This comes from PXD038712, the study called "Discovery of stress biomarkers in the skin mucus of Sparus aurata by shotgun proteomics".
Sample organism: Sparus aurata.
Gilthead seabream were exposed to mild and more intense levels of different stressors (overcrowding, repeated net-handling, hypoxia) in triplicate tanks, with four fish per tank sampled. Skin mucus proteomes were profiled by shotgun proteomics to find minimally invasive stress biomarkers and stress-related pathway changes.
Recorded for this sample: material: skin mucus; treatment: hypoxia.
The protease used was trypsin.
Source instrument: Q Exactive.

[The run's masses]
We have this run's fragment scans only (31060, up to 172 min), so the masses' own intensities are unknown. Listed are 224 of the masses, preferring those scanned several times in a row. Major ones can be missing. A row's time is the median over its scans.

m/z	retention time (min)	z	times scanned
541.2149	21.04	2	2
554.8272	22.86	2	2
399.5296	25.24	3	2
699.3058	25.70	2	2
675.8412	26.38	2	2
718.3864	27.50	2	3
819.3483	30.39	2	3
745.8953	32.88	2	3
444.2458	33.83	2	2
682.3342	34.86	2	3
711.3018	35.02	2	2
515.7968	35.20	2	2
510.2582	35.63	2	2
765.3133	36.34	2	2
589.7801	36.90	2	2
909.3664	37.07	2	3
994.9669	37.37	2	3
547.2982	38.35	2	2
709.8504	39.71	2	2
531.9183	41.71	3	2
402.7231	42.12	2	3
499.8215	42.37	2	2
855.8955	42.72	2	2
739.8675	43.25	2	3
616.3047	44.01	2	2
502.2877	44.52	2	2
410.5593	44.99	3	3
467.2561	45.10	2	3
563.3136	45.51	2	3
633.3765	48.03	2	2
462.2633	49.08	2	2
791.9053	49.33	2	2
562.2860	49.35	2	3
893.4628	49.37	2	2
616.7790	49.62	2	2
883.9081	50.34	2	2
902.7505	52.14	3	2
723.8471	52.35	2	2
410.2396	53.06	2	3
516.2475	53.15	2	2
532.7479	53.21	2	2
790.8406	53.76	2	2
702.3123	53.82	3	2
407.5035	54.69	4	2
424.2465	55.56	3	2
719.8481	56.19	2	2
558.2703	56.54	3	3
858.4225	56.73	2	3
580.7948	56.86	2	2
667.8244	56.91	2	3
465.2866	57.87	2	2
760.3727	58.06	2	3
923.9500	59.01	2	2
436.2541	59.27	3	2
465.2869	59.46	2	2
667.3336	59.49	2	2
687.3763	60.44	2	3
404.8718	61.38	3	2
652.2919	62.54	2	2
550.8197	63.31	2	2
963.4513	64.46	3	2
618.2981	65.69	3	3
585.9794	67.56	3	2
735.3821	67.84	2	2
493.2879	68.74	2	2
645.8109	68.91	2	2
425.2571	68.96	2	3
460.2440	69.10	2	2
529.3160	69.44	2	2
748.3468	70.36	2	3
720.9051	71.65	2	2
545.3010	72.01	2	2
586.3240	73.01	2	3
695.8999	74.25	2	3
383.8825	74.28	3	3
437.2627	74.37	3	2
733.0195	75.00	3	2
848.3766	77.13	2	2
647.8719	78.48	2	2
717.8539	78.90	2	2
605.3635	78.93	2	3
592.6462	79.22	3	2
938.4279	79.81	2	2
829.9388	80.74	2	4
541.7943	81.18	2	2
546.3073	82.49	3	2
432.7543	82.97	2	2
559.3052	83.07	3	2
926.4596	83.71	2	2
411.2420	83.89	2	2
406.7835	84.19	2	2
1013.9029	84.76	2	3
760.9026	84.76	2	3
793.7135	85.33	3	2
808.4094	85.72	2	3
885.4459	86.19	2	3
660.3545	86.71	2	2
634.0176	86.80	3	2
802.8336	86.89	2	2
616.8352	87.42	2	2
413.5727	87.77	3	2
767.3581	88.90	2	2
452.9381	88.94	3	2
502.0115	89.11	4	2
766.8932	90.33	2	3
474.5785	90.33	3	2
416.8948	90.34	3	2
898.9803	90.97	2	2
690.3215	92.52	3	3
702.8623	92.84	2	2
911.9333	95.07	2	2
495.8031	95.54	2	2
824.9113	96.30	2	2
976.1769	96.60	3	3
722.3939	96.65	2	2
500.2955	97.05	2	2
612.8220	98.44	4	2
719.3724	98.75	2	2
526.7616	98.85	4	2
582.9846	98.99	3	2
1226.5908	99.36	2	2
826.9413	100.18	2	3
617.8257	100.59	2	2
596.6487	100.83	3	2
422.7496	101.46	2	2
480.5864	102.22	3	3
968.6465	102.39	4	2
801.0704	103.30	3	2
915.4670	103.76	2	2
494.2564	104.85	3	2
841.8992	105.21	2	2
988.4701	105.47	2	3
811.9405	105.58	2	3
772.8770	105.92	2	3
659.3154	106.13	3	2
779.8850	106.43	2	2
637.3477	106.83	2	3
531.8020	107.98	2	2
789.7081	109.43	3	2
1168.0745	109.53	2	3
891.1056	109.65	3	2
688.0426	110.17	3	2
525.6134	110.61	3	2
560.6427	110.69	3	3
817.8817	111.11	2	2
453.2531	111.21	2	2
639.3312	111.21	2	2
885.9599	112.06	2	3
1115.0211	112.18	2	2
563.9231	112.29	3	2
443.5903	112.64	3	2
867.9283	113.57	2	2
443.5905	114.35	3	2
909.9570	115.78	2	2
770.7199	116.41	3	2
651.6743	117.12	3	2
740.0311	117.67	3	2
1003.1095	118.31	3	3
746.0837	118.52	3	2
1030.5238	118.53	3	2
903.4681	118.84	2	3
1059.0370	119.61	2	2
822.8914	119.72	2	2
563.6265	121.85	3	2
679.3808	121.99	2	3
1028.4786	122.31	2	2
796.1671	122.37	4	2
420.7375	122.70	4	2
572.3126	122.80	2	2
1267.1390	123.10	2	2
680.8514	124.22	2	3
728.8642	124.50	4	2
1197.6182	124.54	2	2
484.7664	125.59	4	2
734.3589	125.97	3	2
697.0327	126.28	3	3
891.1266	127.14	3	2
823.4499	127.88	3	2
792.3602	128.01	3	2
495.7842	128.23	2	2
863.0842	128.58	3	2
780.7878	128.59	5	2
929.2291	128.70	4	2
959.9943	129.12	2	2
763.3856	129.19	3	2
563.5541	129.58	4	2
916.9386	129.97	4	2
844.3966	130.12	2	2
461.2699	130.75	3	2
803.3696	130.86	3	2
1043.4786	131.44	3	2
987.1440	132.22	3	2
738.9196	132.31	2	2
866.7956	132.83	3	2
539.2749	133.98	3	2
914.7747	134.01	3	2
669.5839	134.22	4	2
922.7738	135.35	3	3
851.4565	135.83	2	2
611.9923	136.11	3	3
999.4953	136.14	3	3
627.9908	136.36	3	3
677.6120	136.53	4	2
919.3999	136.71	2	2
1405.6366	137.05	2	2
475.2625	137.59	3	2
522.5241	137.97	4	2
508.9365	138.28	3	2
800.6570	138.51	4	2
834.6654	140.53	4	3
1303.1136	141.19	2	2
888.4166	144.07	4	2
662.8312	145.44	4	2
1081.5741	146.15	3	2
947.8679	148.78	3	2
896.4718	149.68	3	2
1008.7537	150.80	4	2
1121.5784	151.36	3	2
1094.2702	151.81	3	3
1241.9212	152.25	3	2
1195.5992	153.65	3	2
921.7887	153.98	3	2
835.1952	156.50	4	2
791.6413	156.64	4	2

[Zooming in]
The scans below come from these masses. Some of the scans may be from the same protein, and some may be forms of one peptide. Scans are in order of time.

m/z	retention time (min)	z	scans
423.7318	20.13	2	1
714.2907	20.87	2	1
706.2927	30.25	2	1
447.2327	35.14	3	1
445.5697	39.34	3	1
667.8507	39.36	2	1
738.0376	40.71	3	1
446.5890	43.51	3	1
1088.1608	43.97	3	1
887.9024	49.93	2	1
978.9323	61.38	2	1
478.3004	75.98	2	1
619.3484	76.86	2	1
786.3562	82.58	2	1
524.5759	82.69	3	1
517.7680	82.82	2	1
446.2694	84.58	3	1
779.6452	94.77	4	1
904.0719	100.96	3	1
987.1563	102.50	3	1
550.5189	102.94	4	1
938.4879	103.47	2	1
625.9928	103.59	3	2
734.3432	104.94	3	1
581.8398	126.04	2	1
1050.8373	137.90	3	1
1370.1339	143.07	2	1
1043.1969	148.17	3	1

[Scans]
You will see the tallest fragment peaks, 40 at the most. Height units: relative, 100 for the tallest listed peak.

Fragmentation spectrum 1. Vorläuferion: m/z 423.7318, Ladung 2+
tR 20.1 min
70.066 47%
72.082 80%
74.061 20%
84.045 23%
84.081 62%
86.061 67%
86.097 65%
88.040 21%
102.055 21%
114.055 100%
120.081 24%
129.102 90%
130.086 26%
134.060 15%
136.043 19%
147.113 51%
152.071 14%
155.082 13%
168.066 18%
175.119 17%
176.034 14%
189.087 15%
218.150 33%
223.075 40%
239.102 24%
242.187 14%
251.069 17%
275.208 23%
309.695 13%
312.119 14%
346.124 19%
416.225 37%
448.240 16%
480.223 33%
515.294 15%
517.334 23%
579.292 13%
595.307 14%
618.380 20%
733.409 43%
Match: (ac)-ADTEIKK (confidence 99%)
Source protein: 40S ribosomal protein S15 (RPS15, A0A671UJX3)
Peak annotations: {"114.055": "b1", "129.102": "y1-H2O", "86.061": "a1", "86.097": "L/I immonium", "84.081": "K-NH3 immonium", "147.113": "y1", "733.409": "y6", "130.086": "y1-NH3", "84.045": "E-H2O immonium", "275.208": "y2", "517.334": "y4", "102.055": "E immonium", "88.040": "D immonium", "618.380": "y5", "74.061": "T immonium", "346.124": "internal DTE", "312.119": "b3-H2O", "309.695": "y5²⁺"}

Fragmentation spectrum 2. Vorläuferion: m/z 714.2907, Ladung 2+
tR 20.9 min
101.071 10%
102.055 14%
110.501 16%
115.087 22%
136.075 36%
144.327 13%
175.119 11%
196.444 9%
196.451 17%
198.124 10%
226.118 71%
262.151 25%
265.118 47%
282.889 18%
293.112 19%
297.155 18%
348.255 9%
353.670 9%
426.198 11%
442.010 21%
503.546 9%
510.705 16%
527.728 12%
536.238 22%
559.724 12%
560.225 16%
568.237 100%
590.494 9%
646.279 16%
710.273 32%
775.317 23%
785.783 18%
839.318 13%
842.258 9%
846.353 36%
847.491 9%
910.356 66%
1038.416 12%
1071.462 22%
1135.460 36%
Match: YEPQAEGM(ox)DESR (confidence 99%)
Source protein: Pyridoxal-dependent decarboxylase domain-containing protein 1 (PDXDC1, A0A671V460)
Peak annotations: {"568.237": "y10²⁺", "226.118": "internal PQ", "910.356": "y8", "265.118": "a2", "846.353": "y8-CH4SO", "1135.460": "y10", "136.075": "Y immonium", "710.273": "y6", "262.151": "y2", "775.317": "b7", "536.238": "y10-CH4SO²⁺", "1071.462": "y10-CH4SO", "293.112": "b2", "297.155": "internal PQA", "646.279": "y6-CH4SO", "510.705": "y9-H2O²⁺", "560.225": "y10-NH3²⁺ 13C", "102.055": "E immonium", "839.318": "y7", "559.724": "y10-NH3²⁺", "1038.416": "y9", "426.198": "internal EPQA", "175.119": "y1", "198.124": "internal PQ-CO", "101.071": "Q immonium"}

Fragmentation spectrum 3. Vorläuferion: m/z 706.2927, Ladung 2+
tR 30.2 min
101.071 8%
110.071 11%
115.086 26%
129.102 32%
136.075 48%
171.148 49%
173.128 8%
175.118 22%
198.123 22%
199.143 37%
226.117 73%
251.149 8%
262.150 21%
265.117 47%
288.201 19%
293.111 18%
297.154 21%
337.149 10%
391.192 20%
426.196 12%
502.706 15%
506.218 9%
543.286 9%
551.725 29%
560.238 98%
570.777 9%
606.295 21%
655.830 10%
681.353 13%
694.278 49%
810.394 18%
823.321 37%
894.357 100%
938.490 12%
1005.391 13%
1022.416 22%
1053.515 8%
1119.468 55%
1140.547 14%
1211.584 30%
Compared with scan 2, the neutral mass is about 16.00 Da lighter. Shared peaks include scan 2's b2, y1 and y2. Shifted by that mass: that scan's y6 to 694.278, y7 to 823.321, y8 to 894.357, y9 to 1022.416, y10 to 1119.468.
Match: YEPQAEGMDESR (confidence 99%)
Source protein: Pyridoxal-dependent decarboxylase domain-containing protein 1 (PDXDC1, A0A671V460)
Peak annotations: {"894.357": "y8", "560.238": "y10²⁺", "226.117": "internal PQ", "1119.468": "y10", "694.278": "y6", "136.075": "Y immonium", "265.117": "a2", "823.321": "y7", "551.725": "y10-NH3²⁺", "175.118": "y1", "1022.416": "y9", "198.123": "internal PQ-CO", "262.150": "y2", "297.154": "internal PQA", "391.192": "y3", "293.111": "b2", "502.706": "y9-H2O²⁺", "1005.391": "y9-NH3", "426.196": "internal EPQA", "506.218": "y4", "101.071": "Q immonium"}

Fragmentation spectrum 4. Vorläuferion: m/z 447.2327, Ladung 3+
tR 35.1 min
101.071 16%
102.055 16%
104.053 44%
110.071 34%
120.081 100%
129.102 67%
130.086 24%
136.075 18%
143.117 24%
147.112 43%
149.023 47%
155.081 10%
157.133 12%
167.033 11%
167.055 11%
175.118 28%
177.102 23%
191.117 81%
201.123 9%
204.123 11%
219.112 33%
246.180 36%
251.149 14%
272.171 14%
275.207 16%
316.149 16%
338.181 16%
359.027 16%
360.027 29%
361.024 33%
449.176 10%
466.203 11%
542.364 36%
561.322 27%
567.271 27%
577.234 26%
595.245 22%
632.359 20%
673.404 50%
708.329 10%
Match: EAHEQLAISDVK (confidence 90%)
Source protein: Nucleolar protein 58 (NOP58, A0A671Z2K8)
Peak annotations: {"129.102": "y1-H2O", "147.112": "y1", "246.180": "y2", "110.071": "H immonium", "561.322": "y5", "577.234": "b5-H2O", "130.086": "y1-NH3", "595.245": "b5", "632.359": "y6", "102.055": "a1", "101.071": "Q immonium", "316.149": "internal ISD", "466.203": "internal AHEQ", "449.176": "b4-H2O", "708.329": "b6"}

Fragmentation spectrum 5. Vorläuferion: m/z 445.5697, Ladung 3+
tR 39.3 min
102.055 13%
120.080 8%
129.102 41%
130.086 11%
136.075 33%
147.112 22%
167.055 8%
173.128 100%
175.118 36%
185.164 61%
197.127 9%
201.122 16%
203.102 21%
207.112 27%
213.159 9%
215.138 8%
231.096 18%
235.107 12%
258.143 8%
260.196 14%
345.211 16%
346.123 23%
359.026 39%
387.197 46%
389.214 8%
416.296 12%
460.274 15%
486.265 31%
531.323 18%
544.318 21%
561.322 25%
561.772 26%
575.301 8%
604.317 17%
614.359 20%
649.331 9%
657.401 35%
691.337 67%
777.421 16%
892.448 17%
Match: VITEDYKVPDR (confidence 99%)
Source protein: Far upstream element-binding protein 3-like (LOC115581238, A0A671TP45)
Peak annotations: {"185.164": "a2", "387.197": "y3", "175.118": "y1", "136.075": "Y immonium", "486.265": "y4", "561.772": "y9²⁺", "346.123": "internal TED", "614.359": "y5", "892.448": "y7", "777.421": "y6", "102.055": "E immonium", "213.159": "b2", "389.214": "y6²⁺"}

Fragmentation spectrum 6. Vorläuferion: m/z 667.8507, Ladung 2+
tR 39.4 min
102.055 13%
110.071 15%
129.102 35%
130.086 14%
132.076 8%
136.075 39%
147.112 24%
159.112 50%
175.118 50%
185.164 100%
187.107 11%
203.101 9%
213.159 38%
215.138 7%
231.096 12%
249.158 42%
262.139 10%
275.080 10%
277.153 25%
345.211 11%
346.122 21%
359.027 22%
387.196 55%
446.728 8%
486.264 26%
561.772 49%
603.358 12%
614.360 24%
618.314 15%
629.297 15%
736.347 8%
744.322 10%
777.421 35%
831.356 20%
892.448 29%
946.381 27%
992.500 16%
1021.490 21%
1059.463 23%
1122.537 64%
Same neutral mass as scan 5, at another charge and at about the same time. The peaks in common include that scan's b2, y1, y3, y4, y5, y6, y7 and y9²⁺.
Match: VITEDYKVPDR (confidence 99%)
Source protein: Far upstream element-binding protein 3-like (LOC115581238, A0A671TP45)
Peak annotations: {"185.164": "a2", "1122.537": "y9", "387.196": "y3", "175.118": "y1", "561.772": "y9²⁺", "136.075": "Y immonium", "213.159": "b2", "777.421": "y6", "892.448": "y7", "486.264": "y4", "614.360": "y5", "346.122": "internal TED", "1021.490": "y8", "618.314": "y10²⁺", "102.055": "E immonium", "231.096": "internal TE", "203.101": "internal TE-CO", "446.728": "y7²⁺", "215.138": "internal IT"}

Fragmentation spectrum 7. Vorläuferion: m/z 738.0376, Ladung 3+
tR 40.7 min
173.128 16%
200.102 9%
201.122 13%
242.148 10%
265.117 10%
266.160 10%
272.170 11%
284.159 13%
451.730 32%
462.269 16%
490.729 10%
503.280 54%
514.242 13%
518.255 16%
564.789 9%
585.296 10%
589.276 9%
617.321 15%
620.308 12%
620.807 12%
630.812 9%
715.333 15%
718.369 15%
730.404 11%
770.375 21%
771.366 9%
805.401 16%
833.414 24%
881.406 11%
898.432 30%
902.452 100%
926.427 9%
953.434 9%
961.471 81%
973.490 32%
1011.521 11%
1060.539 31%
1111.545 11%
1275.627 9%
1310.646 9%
Match: HKFPTQDGSLQAPSSQPASTK (confidence 90%)
Source protein: Elongation factor 1-beta (FARSB, A0A671XBF5)
Peak annotations: {"902.452": "y9", "503.280": "y5", "973.490": "y10", "451.730": "y9²⁺", "805.401": "y8", "718.369": "y7", "620.807": "b11²⁺ 13C", "620.308": "b11²⁺", "1111.545": "b10", "266.160": "b2", "490.729": "b9-H2O²⁺", "1310.646": "b12"}

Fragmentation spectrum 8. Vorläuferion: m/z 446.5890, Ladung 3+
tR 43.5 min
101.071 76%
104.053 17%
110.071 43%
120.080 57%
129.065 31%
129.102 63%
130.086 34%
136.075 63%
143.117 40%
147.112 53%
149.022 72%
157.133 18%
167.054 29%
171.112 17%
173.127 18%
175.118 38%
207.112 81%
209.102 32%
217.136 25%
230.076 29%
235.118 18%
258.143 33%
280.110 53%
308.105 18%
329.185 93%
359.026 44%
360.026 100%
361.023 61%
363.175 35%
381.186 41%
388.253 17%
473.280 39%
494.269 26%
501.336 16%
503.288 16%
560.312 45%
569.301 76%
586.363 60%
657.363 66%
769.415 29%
Match: HAATLSQQLLQK (confidence 99%)
Source protein: Pyridoxal-dependent decarboxylase domain-containing protein 1 (PDXDC1, A0A671V460)
Peak annotations: {"101.071": "Q immonium", "129.102": "y1-H2O", "147.112": "y1", "110.071": "H immonium", "381.186": "b4", "363.175": "b4-H2O", "130.086": "y1-NH3", "258.143": "y2-NH3", "209.102": "b2", "494.269": "b5", "388.253": "y3", "501.336": "y4"}

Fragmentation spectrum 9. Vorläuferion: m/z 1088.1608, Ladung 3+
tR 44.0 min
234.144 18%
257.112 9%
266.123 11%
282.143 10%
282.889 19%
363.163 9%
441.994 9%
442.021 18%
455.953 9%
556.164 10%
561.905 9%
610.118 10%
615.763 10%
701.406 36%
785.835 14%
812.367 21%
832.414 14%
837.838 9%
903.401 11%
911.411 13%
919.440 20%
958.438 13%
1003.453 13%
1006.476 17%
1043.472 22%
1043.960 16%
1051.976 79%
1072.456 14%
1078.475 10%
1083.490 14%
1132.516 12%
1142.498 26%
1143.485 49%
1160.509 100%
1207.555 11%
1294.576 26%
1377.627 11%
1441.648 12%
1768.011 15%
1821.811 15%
Match: QAYVSSGHQMAPPSPNTNTSSNSSGGGGEQLSK (confidence 90%)
Source protein: RNA binding motif, single stranded interacting protein 2a (LOC115583760, A0A671YEJ7)
Peak annotations: {"1160.509": "b11", "1051.976": "y22²⁺", "1143.485": "b11-NH3", "1294.576": "y14", "1142.498": "b11-H2O", "1043.472": "y22-NH3²⁺", "812.367": "b8-H2O", "919.440": "y10", "234.144": "y2", "1006.476": "y11", "1821.811": "y19", "832.414": "y9", "1072.456": "b10-NH3", "958.438": "b9", "911.411": "y19²⁺", "1003.453": "y21²⁺", "1132.516": "a11", "1441.648": "b14", "266.123": "internal HQ", "1207.555": "y13", "1377.627": "y15-H2O", "282.143": "internal PPS", "363.163": "b3"}

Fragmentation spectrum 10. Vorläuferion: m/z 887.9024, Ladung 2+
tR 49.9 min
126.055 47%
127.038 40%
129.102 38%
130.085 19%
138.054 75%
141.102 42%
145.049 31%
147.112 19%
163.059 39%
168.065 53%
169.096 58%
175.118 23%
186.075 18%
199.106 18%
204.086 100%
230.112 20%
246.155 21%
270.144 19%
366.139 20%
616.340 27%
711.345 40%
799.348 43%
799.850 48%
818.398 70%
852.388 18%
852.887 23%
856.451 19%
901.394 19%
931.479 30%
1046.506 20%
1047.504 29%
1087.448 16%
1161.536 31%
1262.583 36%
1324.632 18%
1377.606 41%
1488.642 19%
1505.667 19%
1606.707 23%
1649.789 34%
Match: APTQDTDDLSDEQIAR (confidence 90%)
Source protein: Replication factor C subunit 1 (RFC1, A0A671TF91)
Peak annotations: {"818.398": "y7", "169.096": "b2", "141.102": "a2", "1377.606": "y12", "1262.583": "y11", "1161.536": "y10", "931.479": "y8", "616.340": "y5", "175.118": "y1", "852.887": "y15²⁺ 13C", "1606.707": "y14", "246.155": "y2", "1046.506": "y9", "1505.667": "y13", "1488.642": "y13-NH3", "270.144": "b3", "852.388": "y15²⁺"}

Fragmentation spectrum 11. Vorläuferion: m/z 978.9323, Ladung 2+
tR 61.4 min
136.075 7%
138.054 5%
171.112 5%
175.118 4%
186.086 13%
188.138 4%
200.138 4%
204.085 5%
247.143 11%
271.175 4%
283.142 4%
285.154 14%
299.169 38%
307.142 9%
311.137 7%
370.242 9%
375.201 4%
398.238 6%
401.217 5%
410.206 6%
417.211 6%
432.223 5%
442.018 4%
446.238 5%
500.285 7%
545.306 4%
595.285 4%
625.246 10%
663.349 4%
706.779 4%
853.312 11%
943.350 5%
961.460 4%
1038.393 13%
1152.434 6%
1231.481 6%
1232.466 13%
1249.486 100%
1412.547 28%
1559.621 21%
Match: IGQVFYPNGQC(cam)QEEC(cam)K (confidence 99%)
Source protein: Fc gamma binding protein (FCGBP, A0A671TVG4)
Peak annotations: {"1249.486": "y10", "299.169": "b3", "1412.547": "y11", "1559.621": "y12", "285.154": "internal GQV", "186.086": "internal GQ", "1038.393": "y8", "1232.466": "y10-NH3", "247.143": "internal VF", "853.312": "y6", "625.246": "y10²⁺", "370.242": "a4", "307.142": "y2", "136.075": "Y immonium", "311.137": "internal FY", "1152.434": "y9", "1231.481": "y10-H2O", "410.206": "internal VFY", "398.238": "b4", "171.112": "b2", "432.223": "internal GQVF", "545.306": "b5", "375.201": "internal QVF", "283.142": "internal FY-CO", "271.175": "a3", "706.779": "y11²⁺"}

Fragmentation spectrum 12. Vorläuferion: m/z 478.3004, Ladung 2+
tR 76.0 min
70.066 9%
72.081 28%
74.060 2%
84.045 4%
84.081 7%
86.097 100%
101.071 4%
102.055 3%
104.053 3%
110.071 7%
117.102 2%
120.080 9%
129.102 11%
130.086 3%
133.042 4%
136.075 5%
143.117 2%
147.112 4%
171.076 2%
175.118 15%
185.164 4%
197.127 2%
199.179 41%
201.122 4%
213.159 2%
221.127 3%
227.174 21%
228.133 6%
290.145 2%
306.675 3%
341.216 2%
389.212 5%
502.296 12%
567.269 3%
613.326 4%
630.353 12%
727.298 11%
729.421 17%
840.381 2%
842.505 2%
Match: LLVQIVDR (confidence 99%)
Source protein: Far upstream element-binding protein 3-like (LOC115581238, A0A671TP45)
Peak annotations: {"86.097": "L/I immonium", "199.179": "a2", "72.081": "V immonium", "227.174": "b2", "729.421": "y6", "175.118": "y1", "630.353": "y5", "502.296": "y4", "228.133": "internal VQ", "389.212": "y3", "84.045": "Q-NH3 immonium", "185.164": "internal LV-CO", "101.071": "Q immonium", "613.326": "y5-NH3", "306.675": "y5-H2O²⁺", "341.216": "internal LVQ", "842.505": "y7", "213.159": "internal LV", "290.145": "y2"}

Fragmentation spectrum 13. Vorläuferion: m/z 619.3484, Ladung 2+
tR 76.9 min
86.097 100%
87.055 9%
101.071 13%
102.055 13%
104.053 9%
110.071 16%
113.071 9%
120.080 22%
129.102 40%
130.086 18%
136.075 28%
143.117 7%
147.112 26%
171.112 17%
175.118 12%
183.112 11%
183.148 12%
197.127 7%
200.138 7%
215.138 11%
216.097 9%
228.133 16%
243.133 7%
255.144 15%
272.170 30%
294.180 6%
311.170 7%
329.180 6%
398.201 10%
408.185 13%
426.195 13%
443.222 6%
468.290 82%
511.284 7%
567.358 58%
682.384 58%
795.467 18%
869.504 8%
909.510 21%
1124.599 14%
Match: LGGTNLDVPVPR (confidence 99%)
Source protein: Far upstream element-binding protein 3-like (LOC115581238, A0A671TP45)
Peak annotations: {"86.097": "L/I immonium", "468.290": "y4", "682.384": "y6", "567.358": "y5", "272.170": "y2", "909.510": "y8", "795.467": "y7", "171.112": "b2", "228.133": "b3", "255.144": "y2-NH3", "1124.599": "y11", "426.195": "b5-NH3", "175.118": "y1", "216.097": "internal TN", "87.055": "N immonium", "143.117": "a2", "311.170": "b4-H2O", "197.127": "internal VP", "200.138": "a3", "443.222": "b5", "294.180": "internal PVP", "329.180": "b4"}

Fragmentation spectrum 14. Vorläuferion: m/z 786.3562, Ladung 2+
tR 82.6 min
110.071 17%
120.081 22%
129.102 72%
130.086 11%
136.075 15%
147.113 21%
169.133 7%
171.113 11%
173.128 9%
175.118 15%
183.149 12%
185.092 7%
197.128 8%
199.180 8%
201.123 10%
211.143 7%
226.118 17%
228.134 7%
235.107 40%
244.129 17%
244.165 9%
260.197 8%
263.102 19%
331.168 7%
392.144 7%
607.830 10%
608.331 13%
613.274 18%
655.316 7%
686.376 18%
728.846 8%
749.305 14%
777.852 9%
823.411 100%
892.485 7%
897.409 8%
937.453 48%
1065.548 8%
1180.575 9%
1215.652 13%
Match: DFEDKNPLGMYSR (confidence 90%)
Source protein: Arachidonate lipoxygenase 3 (A0A671X3Q8)
Peak annotations: {"823.411": "y7", "937.453": "y8", "235.107": "a2", "120.081": "F immonium", "263.102": "b2", "613.274": "y5", "244.129": "internal DK", "175.118": "y1", "136.075": "Y immonium", "749.305": "b6", "183.149": "internal PL-CO", "171.113": "internal LG", "777.852": "precursor-NH3²⁺", "1180.575": "y10", "1065.548": "y9", "728.846": "y12²⁺", "211.143": "internal PL", "392.144": "b3", "655.316": "y11²⁺"}

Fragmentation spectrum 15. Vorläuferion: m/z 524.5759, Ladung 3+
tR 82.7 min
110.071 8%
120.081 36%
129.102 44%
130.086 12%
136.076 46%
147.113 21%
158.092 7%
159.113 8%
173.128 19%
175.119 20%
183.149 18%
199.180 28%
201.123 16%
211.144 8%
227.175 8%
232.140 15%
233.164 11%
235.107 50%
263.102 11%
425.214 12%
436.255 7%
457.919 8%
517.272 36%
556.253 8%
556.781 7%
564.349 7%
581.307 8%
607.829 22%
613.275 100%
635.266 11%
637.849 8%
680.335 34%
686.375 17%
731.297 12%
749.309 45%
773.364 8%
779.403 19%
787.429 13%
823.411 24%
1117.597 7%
Same neutral mass as scan 14, at another charge and at about the same time. Recurring here: scan 14's b2, b6, y1, y5 and y7.
Match: DFEDKNPLGMYSR (confidence 99%)
Source protein: Arachidonate lipoxygenase 3 (A0A671X3Q8)
Peak annotations: {"613.275": "y5", "235.107": "a2", "136.076": "Y immonium", "749.309": "b6", "120.081": "F immonium", "823.411": "y7", "175.119": "y1", "183.149": "internal PL-CO", "425.214": "y3", "731.297": "b6-H2O", "635.266": "b5", "263.102": "b2", "556.253": "y4", "211.144": "internal PL", "158.092": "y1-NH3"}
Probably mixed in: LIKPPIQVYGVEGR, 3+, precursor 523.64. Ions: b2 227.175, y2 232.140, y5 517.272, y6 680.335, y7 779.403, y10 1117.597

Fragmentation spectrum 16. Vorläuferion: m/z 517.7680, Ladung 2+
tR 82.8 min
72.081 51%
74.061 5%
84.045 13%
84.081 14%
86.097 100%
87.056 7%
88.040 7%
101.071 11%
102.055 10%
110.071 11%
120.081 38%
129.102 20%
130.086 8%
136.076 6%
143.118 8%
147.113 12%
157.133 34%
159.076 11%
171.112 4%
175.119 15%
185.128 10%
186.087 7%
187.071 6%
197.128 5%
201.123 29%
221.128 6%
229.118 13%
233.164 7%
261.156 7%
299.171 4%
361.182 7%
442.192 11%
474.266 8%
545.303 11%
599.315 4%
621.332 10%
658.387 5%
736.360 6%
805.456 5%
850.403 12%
Match: ALNDFLADR (confidence 99%)
Source protein: Elongation factor 1-beta (FARSB, A0A671XBF5)
Peak annotations: {"86.097": "L/I immonium", "120.081": "F immonium", "157.133": "a2", "175.119": "y1", "850.403": "y7", "159.076": "internal AD-CO", "621.332": "y5", "185.128": "b2", "474.266": "y4", "361.182": "y3", "88.040": "D immonium", "87.056": "N immonium", "187.071": "internal AD", "736.360": "y6", "299.171": "b3"}

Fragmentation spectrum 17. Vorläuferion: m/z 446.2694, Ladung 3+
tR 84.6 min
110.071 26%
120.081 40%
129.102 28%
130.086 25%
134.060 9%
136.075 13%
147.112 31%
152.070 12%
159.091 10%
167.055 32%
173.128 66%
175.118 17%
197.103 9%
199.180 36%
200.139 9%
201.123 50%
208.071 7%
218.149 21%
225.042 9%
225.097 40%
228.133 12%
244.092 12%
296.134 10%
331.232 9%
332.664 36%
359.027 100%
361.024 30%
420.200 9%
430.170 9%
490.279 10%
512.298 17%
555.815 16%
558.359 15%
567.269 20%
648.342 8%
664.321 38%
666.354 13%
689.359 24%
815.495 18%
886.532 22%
Match: LISHAGSLLNLAK (confidence 99%)
Source protein: Nucleolar protein 58 (NOP58, A0A671Z2K8)
Peak annotations: {"201.123": "y2-NH3", "199.180": "a2", "147.112": "y1", "129.102": "y1-H2O", "110.071": "H immonium", "130.086": "y1-NH3", "886.532": "y9", "218.149": "y2", "815.495": "y8", "512.298": "y10²⁺", "555.815": "y11²⁺", "558.359": "y5", "666.354": "b7", "296.134": "internal SHA", "200.139": "y2-H2O", "331.232": "y3", "648.342": "b7-H2O"}

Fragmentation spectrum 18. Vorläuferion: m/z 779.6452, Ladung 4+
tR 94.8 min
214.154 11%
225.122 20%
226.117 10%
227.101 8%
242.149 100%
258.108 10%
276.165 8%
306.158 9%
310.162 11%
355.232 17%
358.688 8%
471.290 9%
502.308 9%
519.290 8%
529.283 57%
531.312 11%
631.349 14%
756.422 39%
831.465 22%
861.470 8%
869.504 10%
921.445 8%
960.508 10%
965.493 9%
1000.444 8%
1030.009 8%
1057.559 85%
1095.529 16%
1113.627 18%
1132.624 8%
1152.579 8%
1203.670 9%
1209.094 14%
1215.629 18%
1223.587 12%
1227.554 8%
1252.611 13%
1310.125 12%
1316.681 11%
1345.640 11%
Match: IQIAADSGGLMERPC(cam)SLTGTPESIEQAKR (confidence 99%)
Source protein: Far upstream element-binding protein 3-like (LOC115581238, A0A671TP45)
Peak annotations: {"242.149": "b2", "1057.559": "y9", "529.283": "y9²⁺", "831.465": "y7", "225.122": "b2-NH3", "1215.629": "y11", "355.232": "b3", "1095.529": "y19²⁺", "631.349": "y5", "1209.094": "y22²⁺", "1252.611": "y23²⁺", "1310.125": "y24²⁺", "1345.640": "y25²⁺", "214.154": "a2", "1316.681": "y12", "258.108": "internal EQ", "960.508": "y8", "502.308": "y4", "965.493": "y17²⁺", "227.101": "internal PE"}

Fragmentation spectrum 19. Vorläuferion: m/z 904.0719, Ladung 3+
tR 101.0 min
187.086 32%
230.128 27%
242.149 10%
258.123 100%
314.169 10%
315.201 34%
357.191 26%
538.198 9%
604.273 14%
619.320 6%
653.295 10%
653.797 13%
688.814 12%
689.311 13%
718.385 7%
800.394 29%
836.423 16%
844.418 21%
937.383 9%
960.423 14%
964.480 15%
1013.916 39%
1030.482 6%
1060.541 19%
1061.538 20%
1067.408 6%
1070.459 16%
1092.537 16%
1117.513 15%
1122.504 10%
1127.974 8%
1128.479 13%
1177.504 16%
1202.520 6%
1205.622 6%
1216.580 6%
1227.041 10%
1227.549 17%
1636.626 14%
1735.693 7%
Match: AWVVDLPGHVC(cam)GGC(cam)GGQC(cam)PVC(cam)EPAK (confidence 99%)
Source protein: Fc gamma binding protein (FCGBP, A0A671TVG4)
Peak annotations: {"258.123": "b2", "1013.916": "y19²⁺", "315.201": "y3", "800.394": "y7", "230.128": "a2", "357.191": "b3", "1227.549": "y23²⁺ 13C", "1177.504": "y22²⁺", "1070.459": "y20²⁺", "604.273": "y5", "960.423": "y8", "1636.626": "y15", "1128.479": "y10-NH3", "1227.041": "y23²⁺", "314.169": "internal VVD", "1127.974": "y21²⁺", "1735.693": "y16", "1216.580": "b11-H2O", "1202.520": "y11"}

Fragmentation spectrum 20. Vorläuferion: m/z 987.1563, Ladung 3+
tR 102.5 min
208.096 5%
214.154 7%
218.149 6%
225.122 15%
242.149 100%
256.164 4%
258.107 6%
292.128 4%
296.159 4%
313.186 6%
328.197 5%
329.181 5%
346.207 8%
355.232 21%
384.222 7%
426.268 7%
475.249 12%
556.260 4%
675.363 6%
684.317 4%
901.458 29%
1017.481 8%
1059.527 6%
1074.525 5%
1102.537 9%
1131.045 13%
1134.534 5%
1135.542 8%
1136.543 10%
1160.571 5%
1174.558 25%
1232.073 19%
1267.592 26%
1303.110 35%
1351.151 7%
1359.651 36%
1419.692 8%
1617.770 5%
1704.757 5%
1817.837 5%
Relative to scan 18, the neutral mass is about 156.10 Da lighter. Recurring here: that scan's b2 and b3. Shifted by that mass: scan 18's y4 to 346.207 (y3 here), y5 to 475.249 (y4 here), y7 to 675.363 (y6 here), y9 to 901.458 (y8 here), y11 to 1059.527 (y10 here).
Match: IQIAADSGGLMERPC(cam)SLTGTPESIEQAK (confidence 99%)
Source protein: Far upstream element-binding protein 3-like (LOC115581238, A0A671TP45)
Peak annotations: {"242.149": "b2", "1359.651": "y26²⁺", "1303.110": "y25²⁺", "901.458": "y8", "1267.592": "y24²⁺", "1174.558": "y22²⁺", "355.232": "b3", "1232.073": "y23²⁺", "225.122": "b2-NH3", "1131.045": "y21²⁺", "475.249": "y4", "1102.537": "y20²⁺", "346.207": "y3", "1017.481": "y18²⁺", "384.222": "internal QIAA", "214.154": "a2", "426.268": "b4", "313.186": "internal QIA", "675.363": "y6", "1059.527": "y10", "258.107": "internal EQ", "218.149": "y2", "1617.770": "y15", "1160.571": "y11", "328.197": "y3-H2O", "329.181": "y3-NH3", "1134.534": "b22-NH3²⁺", "256.164": "internal IAA", "684.317": "internal PESIEQ", "556.260": "internal PESIE"}

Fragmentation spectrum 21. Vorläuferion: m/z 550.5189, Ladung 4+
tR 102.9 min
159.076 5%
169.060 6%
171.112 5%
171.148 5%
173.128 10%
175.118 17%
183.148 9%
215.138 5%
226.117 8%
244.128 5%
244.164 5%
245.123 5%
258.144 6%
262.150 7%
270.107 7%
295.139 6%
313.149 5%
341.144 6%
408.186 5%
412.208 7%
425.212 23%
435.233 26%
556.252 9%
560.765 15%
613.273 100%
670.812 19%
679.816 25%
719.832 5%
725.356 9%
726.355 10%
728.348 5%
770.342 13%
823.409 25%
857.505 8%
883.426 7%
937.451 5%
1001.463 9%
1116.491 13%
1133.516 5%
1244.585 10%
Compared with scan 15, this peptide measures about 627.34 Da heavier. Recurring here: scan 15's y1, y3, y4, y5 and y7.
Match: EGTALRDFEDKNPLGMYSR (confidence 90%)
Source protein: Arachidonate lipoxygenase 3 (A0A671X3Q8)
Peak annotations: {"613.273": "y5", "823.409": "y7", "679.816": "b12-H2O²⁺", "425.212": "y3", "175.118": "y1", "1116.491": "b10-H2O", "726.355": "y6", "1244.585": "b11-H2O", "1001.463": "b9-H2O", "725.356": "b7-H2O", "556.252": "y4", "262.150": "y2", "270.107": "b3-H2O", "412.208": "y7²⁺", "169.060": "b2-H2O", "341.144": "b4-H2O", "408.186": "y3-NH3", "244.128": "internal DK", "245.123": "y2-NH3", "171.112": "internal LG", "159.076": "a2", "728.348": "b13-H2O²⁺", "937.451": "y8"}

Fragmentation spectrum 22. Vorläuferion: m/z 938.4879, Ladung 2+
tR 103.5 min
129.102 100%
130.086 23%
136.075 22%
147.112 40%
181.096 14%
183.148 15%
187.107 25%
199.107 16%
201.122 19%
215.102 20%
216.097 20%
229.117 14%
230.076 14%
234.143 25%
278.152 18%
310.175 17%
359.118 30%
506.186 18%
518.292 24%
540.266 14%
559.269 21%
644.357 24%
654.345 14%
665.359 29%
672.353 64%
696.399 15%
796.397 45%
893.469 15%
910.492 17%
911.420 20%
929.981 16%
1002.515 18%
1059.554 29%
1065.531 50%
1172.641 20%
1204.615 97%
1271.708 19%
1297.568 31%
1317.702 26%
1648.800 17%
Match: KVDSELPVDEVFGQVSK (confidence 99%)
Source protein: Adenylate kinase isoenzyme 1 (AK1, A0A671VBF9)
Peak annotations: {"129.102": "y1-H2O", "1204.615": "y11", "672.353": "b6", "147.112": "y1", "665.359": "y6", "1317.702": "y12", "234.143": "y2", "518.292": "y5", "644.357": "a6", "130.086": "y1-NH3", "559.269": "b5", "1648.800": "y15", "893.469": "y8", "540.266": "internal PVDEV", "654.345": "b6-H2O"}

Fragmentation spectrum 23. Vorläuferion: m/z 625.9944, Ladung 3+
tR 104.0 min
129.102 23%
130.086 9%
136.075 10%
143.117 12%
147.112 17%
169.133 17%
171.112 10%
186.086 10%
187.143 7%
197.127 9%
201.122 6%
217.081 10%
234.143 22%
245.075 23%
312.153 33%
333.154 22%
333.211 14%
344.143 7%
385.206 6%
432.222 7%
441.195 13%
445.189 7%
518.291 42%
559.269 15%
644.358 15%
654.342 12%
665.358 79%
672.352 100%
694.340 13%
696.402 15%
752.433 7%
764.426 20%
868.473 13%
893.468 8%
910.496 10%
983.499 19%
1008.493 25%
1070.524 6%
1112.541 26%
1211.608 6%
The same neutral mass as scan 22, in a different charge state. The peaks in common include scan 22's b5, b6, y1, y2, y5, y6 and y8.
Match: KVDSELPVDEVFGQVSK (confidence 99%)
Source protein: Adenylate kinase isoenzyme 1 (AK1, A0A671VBF9)
Peak annotations: {"672.352": "b6", "665.358": "y6", "518.291": "y5", "312.153": "internal PVD", "1112.541": "b10", "1008.493": "y9", "129.102": "y1-H2O", "245.075": "internal DE", "234.143": "y2", "333.154": "internal FGQ", "764.426": "y7", "983.499": "b9", "169.133": "internal PV-CO", "147.112": "y1", "644.358": "a6", "559.269": "b5", "333.211": "y3", "868.473": "b8", "441.195": "internal PVDE", "654.342": "b6-H2O", "217.081": "internal SE", "186.086": "internal GQ", "197.127": "internal PV", "130.086": "y1-NH3", "893.468": "y8", "445.189": "internal DSEL", "432.222": "internal VFGQ", "344.143": "internal VDE", "385.206": "b7²⁺", "1211.608": "b11"}

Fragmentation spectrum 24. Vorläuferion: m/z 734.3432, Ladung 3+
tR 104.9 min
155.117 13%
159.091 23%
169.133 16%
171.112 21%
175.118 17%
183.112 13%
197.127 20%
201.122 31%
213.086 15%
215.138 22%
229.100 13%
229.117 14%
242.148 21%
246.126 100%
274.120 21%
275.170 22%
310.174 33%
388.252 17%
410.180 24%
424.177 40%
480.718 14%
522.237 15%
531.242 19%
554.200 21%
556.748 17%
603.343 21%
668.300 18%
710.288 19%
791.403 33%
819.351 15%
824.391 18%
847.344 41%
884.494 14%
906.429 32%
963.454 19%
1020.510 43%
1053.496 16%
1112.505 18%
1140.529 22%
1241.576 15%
Match: C(pyrocam)SVSHVGHLTSFDGMSGAIGAK (confidence 70%)
Source protein: Fc gamma binding protein (FCGBP, A0A671TVG4), if the peptide is right
Peak annotations: {"847.344": "b8", "424.177": "b8²⁺", "791.403": "y9", "906.429": "y10", "201.122": "y2-NH3", "275.170": "y3", "1140.529": "y12", "215.138": "internal LT", "171.112": "internal IG", "242.148": "internal GAI", "603.343": "y7", "554.200": "b5", "197.127": "internal LT-H2O", "710.288": "b7", "531.242": "b10²⁺", "388.252": "y4", "1053.496": "y11", "819.351": "a8", "1241.576": "y13", "522.237": "b10-H2O²⁺", "480.718": "b9²⁺"}

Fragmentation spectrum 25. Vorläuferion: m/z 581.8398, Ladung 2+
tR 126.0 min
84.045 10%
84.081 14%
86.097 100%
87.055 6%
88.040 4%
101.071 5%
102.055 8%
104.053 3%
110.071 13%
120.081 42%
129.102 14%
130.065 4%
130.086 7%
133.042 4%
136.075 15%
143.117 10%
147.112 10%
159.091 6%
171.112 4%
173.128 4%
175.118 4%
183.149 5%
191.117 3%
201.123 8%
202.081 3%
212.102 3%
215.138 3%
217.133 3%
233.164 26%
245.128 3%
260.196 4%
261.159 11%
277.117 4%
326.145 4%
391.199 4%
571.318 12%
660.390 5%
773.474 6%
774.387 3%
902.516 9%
Match: LFEISDVVLK (confidence 99%)
Source protein: Elongation factor 1-beta (FARSB, A0A671XBF5)
Peak annotations: {"86.097": "L/I immonium", "120.081": "F immonium", "233.164": "a2", "84.081": "K-NH3 immonium", "129.102": "y1-H2O", "261.159": "b2", "147.112": "y1", "84.045": "E-H2O immonium", "902.516": "y8", "102.055": "E immonium", "201.123": "internal IS", "130.086": "y1-NH3", "773.474": "y7", "660.390": "y6", "173.128": "internal IS-CO", "260.196": "y2", "88.040": "D immonium", "277.117": "internal FE"}

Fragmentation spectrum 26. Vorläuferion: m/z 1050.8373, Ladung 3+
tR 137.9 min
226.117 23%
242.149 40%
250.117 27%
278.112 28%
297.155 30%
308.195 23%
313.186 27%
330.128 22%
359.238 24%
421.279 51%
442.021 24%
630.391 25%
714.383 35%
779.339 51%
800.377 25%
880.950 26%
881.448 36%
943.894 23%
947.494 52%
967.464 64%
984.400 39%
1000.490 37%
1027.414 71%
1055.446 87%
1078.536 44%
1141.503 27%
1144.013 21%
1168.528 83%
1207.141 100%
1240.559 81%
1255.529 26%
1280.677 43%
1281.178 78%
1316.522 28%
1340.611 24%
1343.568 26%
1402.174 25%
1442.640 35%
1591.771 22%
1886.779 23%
Match: YSPPLIPPRGEVNAADAFDIGSFDEEDTK (confidence 60%)
Source protein: G protein-coupled receptor kinase (GRK3, A0A671XWZ7), if the peptide is right
Peak annotations: {"1240.559": "y23²⁺", "1027.414": "y9", "967.464": "y27³⁺", "1255.529": "y11", "1402.174": "y26²⁺"}
Probably mixed in: LQAYLEEHEDDVDVDDVLAEDTEDFTK, 3+, precursor 1051.80. Ions: b2 242.149, b3 313.186, y9 1055.446, b11 1343.568, b12 1442.640

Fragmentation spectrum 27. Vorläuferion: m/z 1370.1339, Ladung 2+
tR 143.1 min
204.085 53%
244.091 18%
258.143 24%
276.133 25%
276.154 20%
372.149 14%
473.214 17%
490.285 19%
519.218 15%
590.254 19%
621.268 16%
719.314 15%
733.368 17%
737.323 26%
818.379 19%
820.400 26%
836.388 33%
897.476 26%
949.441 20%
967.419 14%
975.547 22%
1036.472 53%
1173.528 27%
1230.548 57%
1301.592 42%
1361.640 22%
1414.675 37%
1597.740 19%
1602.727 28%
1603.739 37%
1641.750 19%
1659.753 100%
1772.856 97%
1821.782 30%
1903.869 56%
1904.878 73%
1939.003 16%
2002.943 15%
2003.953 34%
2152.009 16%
Match: AFGAGADFVMLGGMLAGHSESGGETIEK (confidence 90%)
Source protein: GMP reductase (GMPR2, A0A671UPA9)
Peak annotations: {"1659.753": "y17", "1772.856": "y18", "1904.878": "y19 13C", "1230.548": "y12", "1903.869": "y19", "1036.472": "y10", "1301.592": "y13", "1603.739": "y16 13C", "1414.675": "y14", "2003.953": "y20 13C", "836.388": "b9", "1602.727": "y16", "1173.528": "y11", "737.323": "b8", "820.400": "y8", "276.133": "b3", "258.143": "y2-H2O", "276.154": "y2", "949.441": "y9", "590.254": "b7", "1641.750": "y17-H2O", "818.379": "b9-H2O", "490.285": "y4", "244.091": "internal GAD", "733.368": "y7", "2002.943": "y20", "719.314": "b8-H2O", "967.419": "b10"}

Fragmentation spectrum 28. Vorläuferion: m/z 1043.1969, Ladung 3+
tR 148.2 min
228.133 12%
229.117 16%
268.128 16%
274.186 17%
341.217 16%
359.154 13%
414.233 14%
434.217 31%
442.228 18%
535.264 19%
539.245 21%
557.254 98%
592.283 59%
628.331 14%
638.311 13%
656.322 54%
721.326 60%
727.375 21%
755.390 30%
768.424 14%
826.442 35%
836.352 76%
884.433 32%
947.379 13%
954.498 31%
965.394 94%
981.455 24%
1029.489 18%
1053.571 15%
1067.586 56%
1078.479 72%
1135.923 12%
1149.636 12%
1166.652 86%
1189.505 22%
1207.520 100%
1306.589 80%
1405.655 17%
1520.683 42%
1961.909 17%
Match: WLGEQLVQLVPTSGVDVVELEDEGTC(cam)VR (confidence 99%)
Source protein: Pyridoxal-dependent decarboxylase domain-containing protein 1 (PDXDC1, A0A671V460)
Peak annotations: {"1207.520": "y10", "557.254": "internal PTSGVD", "965.394": "y8", "1166.652": "b10", "1306.589": "y11", "836.352": "y7", "1078.479": "y9", "721.326": "y6", "592.283": "y5", "1067.586": "b9", "1520.683": "y13", "826.442": "b7", "954.498": "b8", "434.217": "y3", "981.455": "y18²⁺", "1189.505": "y10-H2O", "727.375": "b6", "535.264": "y4", "442.228": "internal PTSGV", "1961.909": "y18", "274.186": "y2", "1405.655": "y12", "229.117": "internal VE", "341.217": "internal QLV", "947.379": "y8-H2O", "359.154": "internal SGVD", "228.133": "internal VQ"}

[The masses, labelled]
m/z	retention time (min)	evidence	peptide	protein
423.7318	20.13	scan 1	(ac)-ADTEIKK	RPS15
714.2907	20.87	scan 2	YEPQAEGM(ox)DESR	PDXDC1
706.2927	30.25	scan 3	YEPQAEGMDESR	PDXDC1
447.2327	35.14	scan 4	EAHEQLAISDVK	NOP58
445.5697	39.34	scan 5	VITEDYKVPDR	Far upstream element-binding protein 3-like (A0A671TP45)
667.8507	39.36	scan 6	VITEDYKVPDR	Far upstream element-binding protein 3-like (A0A671TP45)
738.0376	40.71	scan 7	HKFPTQDGSLQAPSSQPASTK	FARSB
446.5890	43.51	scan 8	HAATLSQQLLQK	PDXDC1
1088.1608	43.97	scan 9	QAYVSSGHQMAPPSPNTNTSSNSSGGGGEQLSK	RNA binding motif, single stranded interacting protein 2a (A0A671YEJ7)
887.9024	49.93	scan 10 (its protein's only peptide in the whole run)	APTQDTDDLSDEQIAR	RFC1 (rests on one peptide)
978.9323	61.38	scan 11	IGQVFYPNGQC(cam)QEEC(cam)K	FCGBP
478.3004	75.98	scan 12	LLVQIVDR	Far upstream element-binding protein 3-like (A0A671TP45)
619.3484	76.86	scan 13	LGGTNLDVPVPR	Far upstream element-binding protein 3-like (A0A671TP45)
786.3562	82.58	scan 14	DFEDKNPLGMYSR	Arachidonate lipoxygenase 3 (A0A671X3Q8)
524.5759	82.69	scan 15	DFEDKNPLGMYSR	Arachidonate lipoxygenase 3 (A0A671X3Q8)
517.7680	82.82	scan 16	ALNDFLADR	FARSB
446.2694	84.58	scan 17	LISHAGSLLNLAK	NOP58
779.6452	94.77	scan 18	IQIAADSGGLMERPC(cam)SLTGTPESIEQAKR	Far upstream element-binding protein 3-like (A0A671TP45)
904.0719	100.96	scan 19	AWVVDLPGHVC(cam)GGC(cam)GGQC(cam)PVC(cam)EPAK	FCGBP
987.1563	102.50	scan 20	IQIAADSGGLMERPC(cam)SLTGTPESIEQAK	Far upstream element-binding protein 3-like (A0A671TP45)
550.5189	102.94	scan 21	EGTALRDFEDKNPLGMYSR	Arachidonate lipoxygenase 3 (A0A671X3Q8)
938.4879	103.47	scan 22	KVDSELPVDEVFGQVSK	AK1
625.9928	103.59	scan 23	KVDSELPVDEVFGQVSK	AK1
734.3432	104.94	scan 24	C(pyrocam)SVSHVGHLTSFDGMSGAIGAK (uncertain)	FCGBP, if the peptide is right
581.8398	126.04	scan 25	LFEISDVVLK	FARSB
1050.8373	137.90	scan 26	YSPPLIPPRGEVNAADAFDIGSFDEEDTK (uncertain)	GRK3, if the peptide is right
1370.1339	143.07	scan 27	AFGAGADFVMLGGMLAGHSESGGETIEK	GMPR2
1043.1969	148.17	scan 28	WLGEQLVQLVPTSGVDVVELEDEGTC(cam)VR	PDXDC1

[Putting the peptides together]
- Scans 2, 3, 8 and 28: 3 peptides of Pyridoxal-dependent decarboxylase domain-containing protein 1 (PDXDC1, A0A671V460). These scans cover residues 355-366, 420-447 and 515-526 of its 785 residues.
- Scans 4 and 17: 2 peptides of Nucleolar protein 58 (NOP58, A0A671Z2K8). These scans cover residues 83-94 and 299-311 of its 539 residues.
- Scans 5, 6, 12, 13, 18 and 20: 5 peptides of Far upstream element-binding protein 3-like (LOC115581238, A0A671TP45). These scans cover residues 81-91, 115-151 and 254-265 of its 562 residues.
- Scans 7, 16 and 25: 3 peptides of Elongation factor 1-beta (FARSB, A0A671XBF5). These scans cover residues 475-484, 609-629 and 643-651 of its 849 residues.
- Scans 11 and 19: 2 peptides of Fc gamma binding protein (FCGBP, A0A671TVG4). These scans cover residues 1144-1159 and 2557-2581 of its 2948 residues. Scan 24 may belong here too.
- Scans 14, 15 and 21: 2 peptides of Arachidonate lipoxygenase 3 (A0A671X3Q8). These scans cover residues 108-126 of its 633 residues.